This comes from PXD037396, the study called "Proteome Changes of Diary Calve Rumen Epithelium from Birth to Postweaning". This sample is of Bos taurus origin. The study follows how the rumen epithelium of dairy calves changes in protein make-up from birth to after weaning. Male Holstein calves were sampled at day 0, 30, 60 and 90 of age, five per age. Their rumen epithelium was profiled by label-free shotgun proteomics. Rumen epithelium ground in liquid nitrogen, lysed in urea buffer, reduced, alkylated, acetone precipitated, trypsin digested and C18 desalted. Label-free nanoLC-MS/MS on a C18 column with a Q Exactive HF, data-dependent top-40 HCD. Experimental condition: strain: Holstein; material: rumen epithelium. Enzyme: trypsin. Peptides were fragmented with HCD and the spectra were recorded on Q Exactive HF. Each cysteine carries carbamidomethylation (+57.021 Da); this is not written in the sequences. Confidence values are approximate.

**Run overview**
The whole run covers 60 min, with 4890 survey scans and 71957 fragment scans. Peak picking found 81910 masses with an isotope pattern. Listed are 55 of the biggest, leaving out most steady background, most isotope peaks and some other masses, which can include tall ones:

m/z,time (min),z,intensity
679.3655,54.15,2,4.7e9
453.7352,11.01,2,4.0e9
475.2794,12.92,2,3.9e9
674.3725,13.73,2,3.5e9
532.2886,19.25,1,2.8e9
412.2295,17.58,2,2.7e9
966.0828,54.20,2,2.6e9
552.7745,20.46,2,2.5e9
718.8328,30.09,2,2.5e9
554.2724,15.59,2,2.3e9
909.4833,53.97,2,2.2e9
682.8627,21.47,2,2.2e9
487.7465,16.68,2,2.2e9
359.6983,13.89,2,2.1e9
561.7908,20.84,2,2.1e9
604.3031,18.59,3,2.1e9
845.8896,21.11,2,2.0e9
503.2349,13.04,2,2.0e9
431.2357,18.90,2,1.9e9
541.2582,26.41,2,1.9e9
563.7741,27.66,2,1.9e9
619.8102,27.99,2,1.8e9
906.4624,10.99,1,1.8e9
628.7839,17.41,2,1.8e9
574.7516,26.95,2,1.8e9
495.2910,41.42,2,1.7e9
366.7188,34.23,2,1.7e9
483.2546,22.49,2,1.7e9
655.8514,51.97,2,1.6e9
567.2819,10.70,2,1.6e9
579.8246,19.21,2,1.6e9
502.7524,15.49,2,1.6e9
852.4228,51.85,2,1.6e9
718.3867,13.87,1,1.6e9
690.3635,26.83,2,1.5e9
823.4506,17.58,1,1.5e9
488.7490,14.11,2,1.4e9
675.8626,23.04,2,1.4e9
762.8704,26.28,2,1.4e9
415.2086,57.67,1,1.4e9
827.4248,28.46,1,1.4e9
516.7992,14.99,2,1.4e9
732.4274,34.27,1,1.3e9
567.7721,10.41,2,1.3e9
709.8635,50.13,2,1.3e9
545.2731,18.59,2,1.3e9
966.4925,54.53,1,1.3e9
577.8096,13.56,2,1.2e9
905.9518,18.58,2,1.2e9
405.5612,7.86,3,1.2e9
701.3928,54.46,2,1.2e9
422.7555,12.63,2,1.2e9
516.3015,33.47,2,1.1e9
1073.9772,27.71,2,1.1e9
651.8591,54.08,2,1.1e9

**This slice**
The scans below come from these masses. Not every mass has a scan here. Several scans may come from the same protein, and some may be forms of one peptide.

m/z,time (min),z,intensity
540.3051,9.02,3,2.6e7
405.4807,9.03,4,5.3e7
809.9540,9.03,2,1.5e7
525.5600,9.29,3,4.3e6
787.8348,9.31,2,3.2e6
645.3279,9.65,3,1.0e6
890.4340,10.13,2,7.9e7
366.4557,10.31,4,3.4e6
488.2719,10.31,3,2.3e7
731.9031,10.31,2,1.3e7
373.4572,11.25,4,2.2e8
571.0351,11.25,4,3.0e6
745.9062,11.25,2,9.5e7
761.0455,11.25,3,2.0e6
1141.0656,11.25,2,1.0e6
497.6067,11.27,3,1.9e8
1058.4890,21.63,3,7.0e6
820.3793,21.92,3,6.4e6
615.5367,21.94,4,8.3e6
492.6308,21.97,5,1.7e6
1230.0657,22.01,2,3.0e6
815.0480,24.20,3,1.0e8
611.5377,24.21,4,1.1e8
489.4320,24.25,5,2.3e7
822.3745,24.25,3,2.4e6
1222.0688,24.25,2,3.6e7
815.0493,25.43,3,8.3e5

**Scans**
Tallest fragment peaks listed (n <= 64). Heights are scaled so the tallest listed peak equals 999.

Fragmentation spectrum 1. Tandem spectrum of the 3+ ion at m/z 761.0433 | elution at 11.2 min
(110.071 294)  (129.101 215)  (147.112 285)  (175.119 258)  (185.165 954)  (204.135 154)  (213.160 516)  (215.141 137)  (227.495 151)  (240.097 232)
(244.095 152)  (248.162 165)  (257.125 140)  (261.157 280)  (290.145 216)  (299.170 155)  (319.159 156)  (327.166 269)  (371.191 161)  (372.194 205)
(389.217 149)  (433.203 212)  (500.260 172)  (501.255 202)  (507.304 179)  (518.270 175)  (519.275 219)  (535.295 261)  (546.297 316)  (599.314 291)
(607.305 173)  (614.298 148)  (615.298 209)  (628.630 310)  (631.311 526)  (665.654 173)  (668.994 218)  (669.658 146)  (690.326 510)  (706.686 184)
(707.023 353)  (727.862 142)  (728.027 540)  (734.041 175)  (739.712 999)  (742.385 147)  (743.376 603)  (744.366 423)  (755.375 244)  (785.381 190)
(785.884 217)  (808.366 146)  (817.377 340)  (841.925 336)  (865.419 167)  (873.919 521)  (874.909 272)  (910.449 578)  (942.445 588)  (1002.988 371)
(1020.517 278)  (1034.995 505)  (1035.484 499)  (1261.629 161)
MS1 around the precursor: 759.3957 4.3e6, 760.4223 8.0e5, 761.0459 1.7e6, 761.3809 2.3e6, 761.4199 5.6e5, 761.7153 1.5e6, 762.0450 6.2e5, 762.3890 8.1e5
Marked peaks:
y1 +K 147.112
y10 1261.629
y10^2+ 631.311
y13^2+ +DQE 817.377
y14^2+ +L 873.919
y15^2+ +H 942.445
y17^2+ +GQ 1034.995
y17^3+ 690.326
y18^3+ +L 728.027
b2 +VL 213.160
b5 +GQH 535.295
b9 1020.517
y1-H2O 129.101
y10-CH4SO^2+ 599.314
y13-CH4SO^2+ 785.381
y13-H2O^2+ 808.366
y14-CH4SO^2+ 841.925
y14-NH3^2+ 865.419
y15-CH4SO^2+ 910.449
y17-CH4SO^2+ 1002.988
b5-NH3 518.270
a2 185.165
a5 507.304
precursor-CH4SO^3+ 739.712
precursor-NH3^3+ 755.375
LGQ internal 299.170
imm. H 110.071
y13-CH4SO^2+ iso1 785.884
Sequence: VLGQHLDQEPAKREEQM(ox)EK
Estimated confidence: 90%

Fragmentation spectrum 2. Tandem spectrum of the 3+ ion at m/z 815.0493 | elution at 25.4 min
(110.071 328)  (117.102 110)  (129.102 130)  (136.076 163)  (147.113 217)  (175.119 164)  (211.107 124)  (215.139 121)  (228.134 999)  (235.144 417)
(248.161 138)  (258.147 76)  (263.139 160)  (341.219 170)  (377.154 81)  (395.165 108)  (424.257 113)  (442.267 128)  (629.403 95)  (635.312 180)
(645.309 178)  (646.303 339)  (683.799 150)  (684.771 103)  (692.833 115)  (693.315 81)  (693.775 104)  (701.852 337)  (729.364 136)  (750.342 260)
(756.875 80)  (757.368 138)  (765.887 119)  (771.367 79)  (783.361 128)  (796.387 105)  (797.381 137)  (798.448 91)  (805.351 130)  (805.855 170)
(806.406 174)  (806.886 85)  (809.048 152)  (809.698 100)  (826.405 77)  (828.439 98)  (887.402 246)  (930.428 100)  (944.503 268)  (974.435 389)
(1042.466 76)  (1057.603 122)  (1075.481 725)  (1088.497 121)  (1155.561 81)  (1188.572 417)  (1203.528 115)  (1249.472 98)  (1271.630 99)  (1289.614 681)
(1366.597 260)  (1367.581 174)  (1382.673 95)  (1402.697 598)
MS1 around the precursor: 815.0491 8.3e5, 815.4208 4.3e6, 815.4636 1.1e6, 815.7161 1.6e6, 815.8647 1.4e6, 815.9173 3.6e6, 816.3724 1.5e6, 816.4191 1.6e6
Marked peaks:
y1 +K 147.113
y8 944.503
y9 +L 1057.603
y14^2+ 826.405
b3 +EQH 395.165
b10 1249.472
b11^2+ +H 693.775
y1-H2O 129.102
y2-H2O 258.147
y6-NH3 757.368
b3-H2O 377.154
b11-H2O^2+ 684.771
b18-H2O^2+ 1075.481
precursor-H2O^3+ 809.048
imm. H 110.071
Sequence: EQHMEHQEAEHLGLQLEQEK
Estimated confidence: 90%

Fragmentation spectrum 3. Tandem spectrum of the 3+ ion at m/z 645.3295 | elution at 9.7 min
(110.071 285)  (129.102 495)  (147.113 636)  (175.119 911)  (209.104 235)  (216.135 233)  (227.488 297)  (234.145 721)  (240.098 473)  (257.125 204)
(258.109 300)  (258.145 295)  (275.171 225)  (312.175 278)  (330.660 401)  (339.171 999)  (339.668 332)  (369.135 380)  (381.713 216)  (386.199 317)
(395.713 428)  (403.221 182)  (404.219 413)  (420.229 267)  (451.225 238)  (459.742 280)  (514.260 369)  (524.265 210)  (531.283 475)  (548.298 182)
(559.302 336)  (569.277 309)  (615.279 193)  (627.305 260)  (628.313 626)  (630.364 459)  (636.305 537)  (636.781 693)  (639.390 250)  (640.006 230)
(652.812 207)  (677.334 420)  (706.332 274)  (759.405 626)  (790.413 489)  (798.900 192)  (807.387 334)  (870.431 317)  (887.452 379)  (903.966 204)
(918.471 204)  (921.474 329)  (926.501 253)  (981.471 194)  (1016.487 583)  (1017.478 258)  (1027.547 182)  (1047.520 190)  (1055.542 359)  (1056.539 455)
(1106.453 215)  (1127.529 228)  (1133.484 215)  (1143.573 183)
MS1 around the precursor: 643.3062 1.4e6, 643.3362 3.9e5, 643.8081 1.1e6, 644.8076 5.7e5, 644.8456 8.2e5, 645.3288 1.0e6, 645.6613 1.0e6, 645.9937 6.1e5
Marked peaks:
y1 +K 147.113
y2 +Q 275.171
y4 +QQ 531.283
y5 +V 630.364
y6 +E 759.405
y7 +Q 887.452
y8 +E 1016.487
b3 +(+26)-KQH 420.229
b4 +Q 548.298
b5 +E 677.334
b5^2+ 339.171
b6 +L 790.413
b6^2+ 395.713
b7 +Q 918.471
b7^2+ 459.742
b8 +E 1047.520
b8^2+ 524.265
b10^2+ +QE 652.812
y1-H2O 129.102
y2-NH3 258.145
y3-NH3 386.199
y4-NH3 514.260
y7-NH3 870.431
y9-NH3 1127.529
b5-NH3^2+ 330.660
b7-NH3^2+ 451.225
QE-H2O internal 240.098
QQ internal 257.125
QE internal 258.109
imm. H 110.071
Sequence: (+26)-KQHQELQEQEVQQQK
Estimated confidence: 80%
Alternatives: something unlisted (confidence 20%)

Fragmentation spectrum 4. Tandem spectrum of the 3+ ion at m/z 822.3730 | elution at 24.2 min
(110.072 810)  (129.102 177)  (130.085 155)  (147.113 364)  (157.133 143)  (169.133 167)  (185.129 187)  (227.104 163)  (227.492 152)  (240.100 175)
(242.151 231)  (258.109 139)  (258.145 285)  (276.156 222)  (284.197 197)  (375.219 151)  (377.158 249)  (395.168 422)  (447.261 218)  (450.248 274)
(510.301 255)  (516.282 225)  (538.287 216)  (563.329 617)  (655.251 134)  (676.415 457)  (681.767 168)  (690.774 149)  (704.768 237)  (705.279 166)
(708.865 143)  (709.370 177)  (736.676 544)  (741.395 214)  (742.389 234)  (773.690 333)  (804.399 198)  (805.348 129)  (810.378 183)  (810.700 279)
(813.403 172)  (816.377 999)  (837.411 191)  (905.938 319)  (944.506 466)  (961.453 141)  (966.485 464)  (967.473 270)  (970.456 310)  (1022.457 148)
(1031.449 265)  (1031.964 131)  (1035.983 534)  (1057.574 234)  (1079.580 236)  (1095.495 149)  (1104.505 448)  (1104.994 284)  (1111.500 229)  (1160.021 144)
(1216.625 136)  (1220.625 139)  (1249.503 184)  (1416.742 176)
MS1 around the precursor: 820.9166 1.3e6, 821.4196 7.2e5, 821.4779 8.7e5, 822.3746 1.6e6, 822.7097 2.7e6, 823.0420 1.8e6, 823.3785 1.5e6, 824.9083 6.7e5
Marked peaks: none
Sequence: unassigned

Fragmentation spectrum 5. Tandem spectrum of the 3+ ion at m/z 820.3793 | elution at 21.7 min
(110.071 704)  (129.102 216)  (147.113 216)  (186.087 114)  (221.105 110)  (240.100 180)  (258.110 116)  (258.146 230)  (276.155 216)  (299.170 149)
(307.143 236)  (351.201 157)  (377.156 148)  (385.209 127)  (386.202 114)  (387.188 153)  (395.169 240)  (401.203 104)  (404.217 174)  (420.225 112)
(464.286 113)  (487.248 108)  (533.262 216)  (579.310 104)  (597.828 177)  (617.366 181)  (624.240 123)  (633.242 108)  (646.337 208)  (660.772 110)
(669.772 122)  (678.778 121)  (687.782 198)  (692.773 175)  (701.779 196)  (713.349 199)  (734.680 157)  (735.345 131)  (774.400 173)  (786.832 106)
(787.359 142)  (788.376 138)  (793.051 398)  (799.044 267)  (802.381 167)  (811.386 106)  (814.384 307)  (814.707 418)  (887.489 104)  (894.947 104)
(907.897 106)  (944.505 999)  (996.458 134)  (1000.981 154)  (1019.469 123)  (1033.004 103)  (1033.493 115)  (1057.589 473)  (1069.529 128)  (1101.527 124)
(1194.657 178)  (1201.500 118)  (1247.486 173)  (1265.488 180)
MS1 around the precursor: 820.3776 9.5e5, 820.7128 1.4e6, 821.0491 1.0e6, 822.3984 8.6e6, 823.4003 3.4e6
Relative to scan 2, the neutral mass is about 15.99 Da heavier. Shared peaks include scan 2's b3, y1, y8 and y9. Shifted by that mass, divided by the ion's charge: scan 2's b10 to 1265.488, b11^2+ to 701.779.
Marked peaks:
y1 +K 147.113
y2 +E 276.155
y3 +Q 404.217
y4 +E 533.262
y5 +L 646.337
y6 +Q 774.400
y7 +L 887.489
y8 +G 944.505
y9 +L 1057.589
y10 +H 1194.657
y10^2+ 597.828
y15^2+ 894.947
y17^2+ +M(ox)E 1033.004
y18^2+ +H 1101.527
y18^3+ 734.680
b2 +EQ 258.110
b3 +H 395.169
b10 1265.488
b10^2+ 633.242
b11^2+ +H 701.779
b13^2+ +LG 786.832
y1-H2O 129.102
y2-H2O 258.146
y3-H2O 386.202
y3-NH3 387.188
b2-H2O 240.100
b3-H2O 377.156
b10-H2O 1247.486
b10-H2O^2+ 624.240
b11-H2O^2+ 692.773
b17-H2O^2+ 1019.469
precursor-CH4SO^3+ 799.044
precursor-H2O^3+ 814.384
precursor-NH3^3+ 814.707
GLQ internal 299.170
imm. H 110.071
Sequence: EQHM(ox)EHQEAEHLGLQLEQEK
Estimated confidence: 99%

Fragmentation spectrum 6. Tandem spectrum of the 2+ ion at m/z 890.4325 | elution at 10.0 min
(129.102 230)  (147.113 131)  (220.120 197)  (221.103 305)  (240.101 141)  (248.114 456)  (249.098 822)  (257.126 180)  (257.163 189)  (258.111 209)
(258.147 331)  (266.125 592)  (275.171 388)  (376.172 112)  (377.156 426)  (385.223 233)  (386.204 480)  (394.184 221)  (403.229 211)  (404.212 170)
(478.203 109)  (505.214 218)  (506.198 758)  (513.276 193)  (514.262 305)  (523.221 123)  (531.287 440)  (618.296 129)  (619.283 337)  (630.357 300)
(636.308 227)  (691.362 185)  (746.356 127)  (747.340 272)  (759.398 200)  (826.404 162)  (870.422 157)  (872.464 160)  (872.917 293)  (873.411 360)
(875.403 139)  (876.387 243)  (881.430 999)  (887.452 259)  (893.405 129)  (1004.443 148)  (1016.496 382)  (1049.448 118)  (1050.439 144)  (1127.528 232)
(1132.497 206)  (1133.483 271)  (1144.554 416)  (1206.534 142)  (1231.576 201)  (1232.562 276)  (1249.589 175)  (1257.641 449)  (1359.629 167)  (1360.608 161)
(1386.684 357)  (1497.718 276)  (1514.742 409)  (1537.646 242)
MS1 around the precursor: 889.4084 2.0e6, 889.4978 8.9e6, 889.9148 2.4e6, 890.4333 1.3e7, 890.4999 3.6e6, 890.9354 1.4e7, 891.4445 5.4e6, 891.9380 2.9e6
Marked peaks:
y1 +K 147.113
y2 +Q 275.171
y3 +Q 403.229
y4 +Q 531.287
y5 +V 630.357
y6 +E 759.398
y7 +Q 887.452
y8 +E 1016.496
y9 +Q 1144.554
y10 +L 1257.641
y11 +E 1386.684
y12 +Q 1514.742
y13^2+ +H 826.404
b2 +QH 266.125
b3 +Q 394.184
b4 +E 523.221
b5 +L 636.308
b7 +QE 893.405
b10 +QEV 1249.589
y1-H2O 129.102
y2-NH3 258.147
y3-NH3 386.204
y4-H2O 513.276
y4-NH3 514.262
y7-NH3 870.422
y9-NH3 1127.528
y12-NH3 1497.718
b2-H2O 248.114
b2-NH3 249.098
b3-H2O 376.172
b3-NH3 377.156
b4-H2O 505.214
b4-NH3 506.198
b5-H2O 618.296
b5-NH3 619.283
b6-H2O 746.356
b6-NH3 747.340
b7-H2O 875.403
b7-NH3 876.387
b8-NH3 1004.443
b9-H2O 1132.497
b9-NH3 1133.483
b10-H2O 1231.576
b10-NH3 1232.562
b11-H2O 1359.629
b11-NH3 1360.608
precursor-H2O^2+ 881.430
QQ internal 257.126
Sequence: QHQELQEQEVQQQK
Estimated confidence: 99%

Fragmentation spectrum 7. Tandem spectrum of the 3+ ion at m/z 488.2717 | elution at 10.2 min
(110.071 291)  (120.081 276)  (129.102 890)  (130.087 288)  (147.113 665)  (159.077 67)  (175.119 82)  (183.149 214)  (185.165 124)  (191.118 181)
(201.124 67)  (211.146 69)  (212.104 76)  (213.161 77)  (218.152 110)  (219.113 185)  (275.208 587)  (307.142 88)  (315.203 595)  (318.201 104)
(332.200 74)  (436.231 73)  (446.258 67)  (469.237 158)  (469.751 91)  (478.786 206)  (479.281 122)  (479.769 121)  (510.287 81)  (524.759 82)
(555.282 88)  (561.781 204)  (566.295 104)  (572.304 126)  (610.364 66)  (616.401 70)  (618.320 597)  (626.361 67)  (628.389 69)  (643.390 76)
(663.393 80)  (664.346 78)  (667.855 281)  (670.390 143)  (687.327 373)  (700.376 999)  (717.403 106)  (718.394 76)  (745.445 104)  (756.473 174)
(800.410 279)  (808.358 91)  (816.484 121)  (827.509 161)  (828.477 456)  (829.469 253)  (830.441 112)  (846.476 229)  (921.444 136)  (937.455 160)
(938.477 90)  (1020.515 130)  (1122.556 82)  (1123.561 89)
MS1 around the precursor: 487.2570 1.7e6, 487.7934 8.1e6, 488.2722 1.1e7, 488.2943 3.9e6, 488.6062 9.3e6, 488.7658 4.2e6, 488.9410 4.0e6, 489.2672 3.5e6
Marked peaks:
y1 +K 147.113
y2 +A 218.152
y3 +P 315.203
y5 +QE 572.304
y6 +D 687.327
y7 +L 800.410
y8^2+ +H 469.237
y10 +GQ 1122.556
y10^2+ 561.781
y11^2+ +L 618.320
y12^2+ +V 667.855
b6 663.393
b6^2+ 332.200
b8^2+ +LD 446.258
b9^2+ +Q 510.287
y1-H2O 129.102
y1-NH3 130.087
y2-NH3 201.124
y5-NH3 555.282
y9-NH3^2+ 524.759
b2-NH3 211.146
b10-NH3^2+ 566.295
LGQH internal 436.231
imm. H 110.071
y10 iso1 1123.561
Sequence: KVLGQHLDQEPAK
Estimated confidence: 99%

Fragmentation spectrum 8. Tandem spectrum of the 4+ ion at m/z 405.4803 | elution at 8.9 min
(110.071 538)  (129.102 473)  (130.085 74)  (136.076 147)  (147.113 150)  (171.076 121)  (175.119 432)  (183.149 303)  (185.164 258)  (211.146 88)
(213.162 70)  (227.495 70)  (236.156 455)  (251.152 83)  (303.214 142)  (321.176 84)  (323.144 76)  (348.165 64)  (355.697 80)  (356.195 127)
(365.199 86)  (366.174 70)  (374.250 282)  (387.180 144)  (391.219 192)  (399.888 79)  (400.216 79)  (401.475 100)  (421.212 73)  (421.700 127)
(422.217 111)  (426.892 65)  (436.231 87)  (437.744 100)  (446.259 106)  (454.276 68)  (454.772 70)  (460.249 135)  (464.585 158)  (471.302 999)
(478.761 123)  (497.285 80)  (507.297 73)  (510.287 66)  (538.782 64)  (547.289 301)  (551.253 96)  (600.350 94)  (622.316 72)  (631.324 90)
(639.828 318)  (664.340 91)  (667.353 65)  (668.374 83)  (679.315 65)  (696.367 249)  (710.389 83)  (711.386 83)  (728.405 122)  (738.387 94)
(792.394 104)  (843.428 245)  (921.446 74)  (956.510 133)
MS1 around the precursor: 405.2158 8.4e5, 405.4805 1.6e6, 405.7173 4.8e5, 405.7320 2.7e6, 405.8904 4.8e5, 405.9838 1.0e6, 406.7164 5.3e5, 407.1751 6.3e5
Compared with scan 7, the neutral mass is about 156.10 Da heavier. Recurring here: that scan's b8^2+ and b9^2+. Moved by the same mass: scan 7's y1 to 303.214 (y2 here), y2 to 374.250 (y3 here), y3 to 471.302 (y4 here), y5 to 728.405 (y6 here), y6 to 843.428 (y7 here).
Marked peaks:
y1 +R 175.119
y2 +K 303.214
y3 +A 374.250
y4 +P 471.302
y4^2+ 236.156
y5 +E 600.350
y6 +Q 728.405
y7 +D 843.428
y7^2+ 422.217
y8 +L 956.510
y8^2+ 478.761
y9^2+ +H 547.289
y9^3+ 365.199
y11^2+ +GQ 639.828
y11^3+ 426.892
y12^2+ +L 696.367
y12^3+ 464.585
b8^2+ 446.259
b9^2+ +Q 510.287
y4-NH3 454.276
y6-H2O 710.389
y6-NH3 711.386
y6-H2O^2+ 355.697
y6-NH3^2+ 356.195
y9-NH3^2+ 538.782
y11-NH3^2+ 631.324
b2-NH3 211.146
b8-NH3^2+ 437.744
VL-CO internal 185.164
VL internal 213.162
HL internal 251.152
GQH internal 323.144
HLD internal 366.174
LGQH internal 436.231
imm. H 110.071
Sequence: KVLGQHLDQEPAKR
Estimated confidence: 99%

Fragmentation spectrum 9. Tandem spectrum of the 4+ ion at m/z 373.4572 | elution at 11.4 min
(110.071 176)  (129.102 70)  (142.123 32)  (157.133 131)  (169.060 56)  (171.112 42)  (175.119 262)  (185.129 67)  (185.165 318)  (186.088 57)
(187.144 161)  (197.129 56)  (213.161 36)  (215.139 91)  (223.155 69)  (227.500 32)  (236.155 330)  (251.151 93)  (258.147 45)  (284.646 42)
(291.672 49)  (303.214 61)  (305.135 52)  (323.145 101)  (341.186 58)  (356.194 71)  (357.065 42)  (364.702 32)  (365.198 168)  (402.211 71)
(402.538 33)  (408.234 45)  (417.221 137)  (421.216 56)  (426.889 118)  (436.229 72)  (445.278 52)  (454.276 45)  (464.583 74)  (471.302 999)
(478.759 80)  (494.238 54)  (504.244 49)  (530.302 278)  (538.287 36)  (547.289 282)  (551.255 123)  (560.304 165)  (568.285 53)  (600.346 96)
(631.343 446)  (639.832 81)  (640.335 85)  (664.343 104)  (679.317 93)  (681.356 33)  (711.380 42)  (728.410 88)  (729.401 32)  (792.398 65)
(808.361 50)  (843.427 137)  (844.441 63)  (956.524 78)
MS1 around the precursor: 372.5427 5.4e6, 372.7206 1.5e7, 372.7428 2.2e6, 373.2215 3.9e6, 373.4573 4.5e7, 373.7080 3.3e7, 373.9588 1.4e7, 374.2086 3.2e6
Against scan 8, the neutral mass is about 128.09 Da lighter. Recurring here: that scan's y7, y8, y8^2+, y9^2+, y9^3+, y11^2+, y11^3+ and y12^3+.
Marked peaks:
y1 +R 175.119
y2 +K 303.214
y4 +PA 471.302
y4^2+ 236.155
y5 +E 600.346
y6 +Q 728.410
y6^2+ 364.702
y7 +D 843.427
y8 +L 956.524
y8^2+ 478.759
y9^2+ +H 547.289
y9^3+ 365.198
y11^2+ +GQ 639.832
y11^3+ 426.889
y12^3+ +L 464.583
b2 +VL 213.161
y4-NH3 454.276
y5-H2O^2+ 291.672
y6-NH3 711.380
y6-NH3^2+ 356.194
y9-H2O^2+ 538.287
a2 185.165
LG internal 171.112
GQ internal 186.088
HL-CO internal 223.155
HL internal 251.151
GQH internal 323.145
LGQH internal 436.229
QHLD internal 494.238
imm. H 110.071
y11^2+ iso1 640.335
Sequence: VLGQHLDQEPAKR
Estimated confidence: 99%

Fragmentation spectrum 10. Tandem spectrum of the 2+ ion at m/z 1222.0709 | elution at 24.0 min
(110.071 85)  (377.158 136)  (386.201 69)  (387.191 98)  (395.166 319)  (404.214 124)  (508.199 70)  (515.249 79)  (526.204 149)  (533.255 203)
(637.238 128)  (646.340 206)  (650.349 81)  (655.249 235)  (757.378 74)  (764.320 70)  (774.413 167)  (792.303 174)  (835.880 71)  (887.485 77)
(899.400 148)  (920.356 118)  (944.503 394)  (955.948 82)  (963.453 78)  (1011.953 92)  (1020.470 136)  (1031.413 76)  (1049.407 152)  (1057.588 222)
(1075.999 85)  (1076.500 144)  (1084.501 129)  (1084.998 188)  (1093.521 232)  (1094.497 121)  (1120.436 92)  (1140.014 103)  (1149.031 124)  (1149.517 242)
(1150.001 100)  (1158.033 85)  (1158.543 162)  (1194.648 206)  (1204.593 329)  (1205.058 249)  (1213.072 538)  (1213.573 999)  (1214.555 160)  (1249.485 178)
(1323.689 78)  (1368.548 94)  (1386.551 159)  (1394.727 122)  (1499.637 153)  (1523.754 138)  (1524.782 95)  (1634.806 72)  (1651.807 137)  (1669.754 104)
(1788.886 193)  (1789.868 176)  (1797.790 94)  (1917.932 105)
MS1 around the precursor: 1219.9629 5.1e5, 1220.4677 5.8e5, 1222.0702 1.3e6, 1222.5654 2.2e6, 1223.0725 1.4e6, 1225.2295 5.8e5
The same neutral mass as scan 2, in a different charge state. The peaks in common include scan 2's b3, b10, y8 and y9.
Marked peaks:
y3 +QEK 404.214
y4 +E 533.255
y5 +L 646.340
y6 +Q 774.413
y7 +L 887.485
y8 +G 944.503
y9 +L 1057.588
y10 +H 1194.648
y11 +E 1323.689
y12 +A 1394.727
y13 +E 1523.754
y14 +Q 1651.807
y15 +H 1788.886
y16 +E 1917.932
y18^2+ +HM 1093.521
b3 +EQH 395.166
b4 +M 526.204
b5 +E 655.249
b6 +H 792.303
b7 +Q 920.356
b8 +E 1049.407
b9 +A 1120.436
b10 +E 1249.485
b11 +H 1386.551
b12 +L 1499.637
b14 +GL 1669.754
b15 +Q 1797.790
b15^2+ 899.400
b16^2+ +L 955.948
b17^2+ +E 1020.470
b18^2+ +Q 1084.501
b19^2+ +E 1149.031
y3-H2O 386.201
y3-NH3 387.191
y4-H2O 515.249
y6-NH3 757.378
y14-NH3 1634.806
y18-NH3^2+ 1084.998
b3-H2O 377.158
b4-H2O 508.199
b5-H2O 637.238
b8-H2O 1031.413
b11-H2O 1368.548
b17-NH3^2+ 1011.953
b18-NH3^2+ 1075.999
b19-H2O^2+ 1140.014
precursor-H2O^2+ 1213.072
precursor-NH3^2+ 1213.573
imm. H 110.071
b18-NH3^2+ iso1 1076.500
Sequence: EQHMEHQEAEHLGLQLEQEK
Estimated confidence: 99%

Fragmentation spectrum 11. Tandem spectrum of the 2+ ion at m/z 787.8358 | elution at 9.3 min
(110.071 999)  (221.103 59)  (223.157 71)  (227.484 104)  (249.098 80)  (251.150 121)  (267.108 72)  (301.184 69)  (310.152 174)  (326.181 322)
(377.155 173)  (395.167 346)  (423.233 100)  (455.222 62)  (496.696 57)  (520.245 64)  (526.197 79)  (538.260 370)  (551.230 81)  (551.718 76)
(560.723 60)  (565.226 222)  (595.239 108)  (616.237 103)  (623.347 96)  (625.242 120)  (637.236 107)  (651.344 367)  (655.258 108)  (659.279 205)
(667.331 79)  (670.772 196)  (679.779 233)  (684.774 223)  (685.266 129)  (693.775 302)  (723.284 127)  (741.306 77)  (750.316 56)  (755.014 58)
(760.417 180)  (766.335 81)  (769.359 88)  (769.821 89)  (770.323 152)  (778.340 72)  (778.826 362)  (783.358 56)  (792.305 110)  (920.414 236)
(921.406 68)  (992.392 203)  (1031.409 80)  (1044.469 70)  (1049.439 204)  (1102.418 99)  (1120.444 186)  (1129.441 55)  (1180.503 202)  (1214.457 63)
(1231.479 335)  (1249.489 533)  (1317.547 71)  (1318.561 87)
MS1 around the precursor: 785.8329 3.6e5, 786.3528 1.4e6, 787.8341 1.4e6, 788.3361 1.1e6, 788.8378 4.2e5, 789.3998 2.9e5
Relative to scan 2, the neutral mass is about 868.47 Da lighter. The peaks in common include that scan's b3, b10 and b11^2+.
Marked peaks:
y3 +HLG 326.181
y4 +E 455.222
y7 +QEA 783.358
y8 +H 920.414
y10 +ME 1180.503
y11 +H 1317.547
y11^2+ 659.279
b3 +EQH 395.167
b4 +M 526.197
b5 +E 655.258
b6 +H 792.305
b9 +QEA 1120.444
b9^2+ 560.723
b10 +E 1249.489
b10^2+ 625.242
b11^2+ +H 693.775
b12^2+ +L 750.316
y7-NH3 766.335
b3-H2O 377.155
b5-H2O 637.236
b8-H2O 1031.409
b9-H2O 1102.418
b9-H2O^2+ 551.718
b10-H2O 1231.479
b10-H2O^2+ 616.237
b11-H2O^2+ 684.774
b11-NH3^2+ 685.266
b12-H2O^2+ 741.306
precursor-H2O^2+ 778.826
EH-H2O internal 249.098
HL internal 251.150
EH internal 267.108
imm. H 110.071
y11 iso1 1318.561
Sequence: EQHMEHQEAEHLG
Estimated confidence: 99%

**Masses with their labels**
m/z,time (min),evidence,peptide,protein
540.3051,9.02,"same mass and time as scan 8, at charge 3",KVLGQHLDQEPAKR,IVL
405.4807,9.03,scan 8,KVLGQHLDQEPAKR,IVL
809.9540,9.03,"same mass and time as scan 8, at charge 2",KVLGQHLDQEPAKR,IVL
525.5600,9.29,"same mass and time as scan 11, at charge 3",EQHMEHQEAEHLG,IVL
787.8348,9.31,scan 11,EQHMEHQEAEHLG,IVL
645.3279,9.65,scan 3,(+26)-KQHQELQEQEVQQQK (uncertain),"IVL, if the peptide is right"
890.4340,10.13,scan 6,QHQELQEQEVQQQK,IVL
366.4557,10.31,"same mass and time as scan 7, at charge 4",KVLGQHLDQEPAK,IVL
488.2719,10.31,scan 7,KVLGQHLDQEPAK,IVL
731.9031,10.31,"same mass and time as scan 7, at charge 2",KVLGQHLDQEPAK,IVL
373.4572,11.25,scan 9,VLGQHLDQEPAKR,IVL
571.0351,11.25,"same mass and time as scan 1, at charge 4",VLGQHLDQEPAKREEQM(ox)EK,IVL
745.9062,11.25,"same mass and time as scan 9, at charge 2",VLGQHLDQEPAKR,IVL
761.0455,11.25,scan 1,VLGQHLDQEPAKREEQM(ox)EK,IVL
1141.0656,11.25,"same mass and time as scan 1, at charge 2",VLGQHLDQEPAKREEQM(ox)EK,IVL
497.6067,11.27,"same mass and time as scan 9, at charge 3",VLGQHLDQEPAKR,IVL
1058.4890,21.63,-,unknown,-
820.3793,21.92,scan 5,EQHM(ox)EHQEAEHLGLQLEQEK,IVL
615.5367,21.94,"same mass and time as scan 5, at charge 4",EQHM(ox)EHQEAEHLGLQLEQEK,IVL
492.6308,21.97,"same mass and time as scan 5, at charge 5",EQHM(ox)EHQEAEHLGLQLEQEK,IVL
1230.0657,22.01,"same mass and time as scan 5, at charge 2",EQHM(ox)EHQEAEHLGLQLEQEK,IVL
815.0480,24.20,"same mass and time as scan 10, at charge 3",EQHMEHQEAEHLGLQLEQEK,IVL
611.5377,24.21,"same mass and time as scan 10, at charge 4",EQHMEHQEAEHLGLQLEQEK,IVL
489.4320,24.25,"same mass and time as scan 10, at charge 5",EQHMEHQEAEHLGLQLEQEK,IVL
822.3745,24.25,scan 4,unknown,-
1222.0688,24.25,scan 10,EQHMEHQEAEHLGLQLEQEK,IVL
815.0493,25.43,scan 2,EQHMEHQEAEHLGLQLEQEK,IVL

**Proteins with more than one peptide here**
- Scans 1, 2, 5, 6, 7, 8, 9, 10 and 11: 7 peptides of IVL protein (IVL, A6QNU2). These scans cover residues 301-334 and 350-369 of its 422 residues. Scan 3 may belong here too.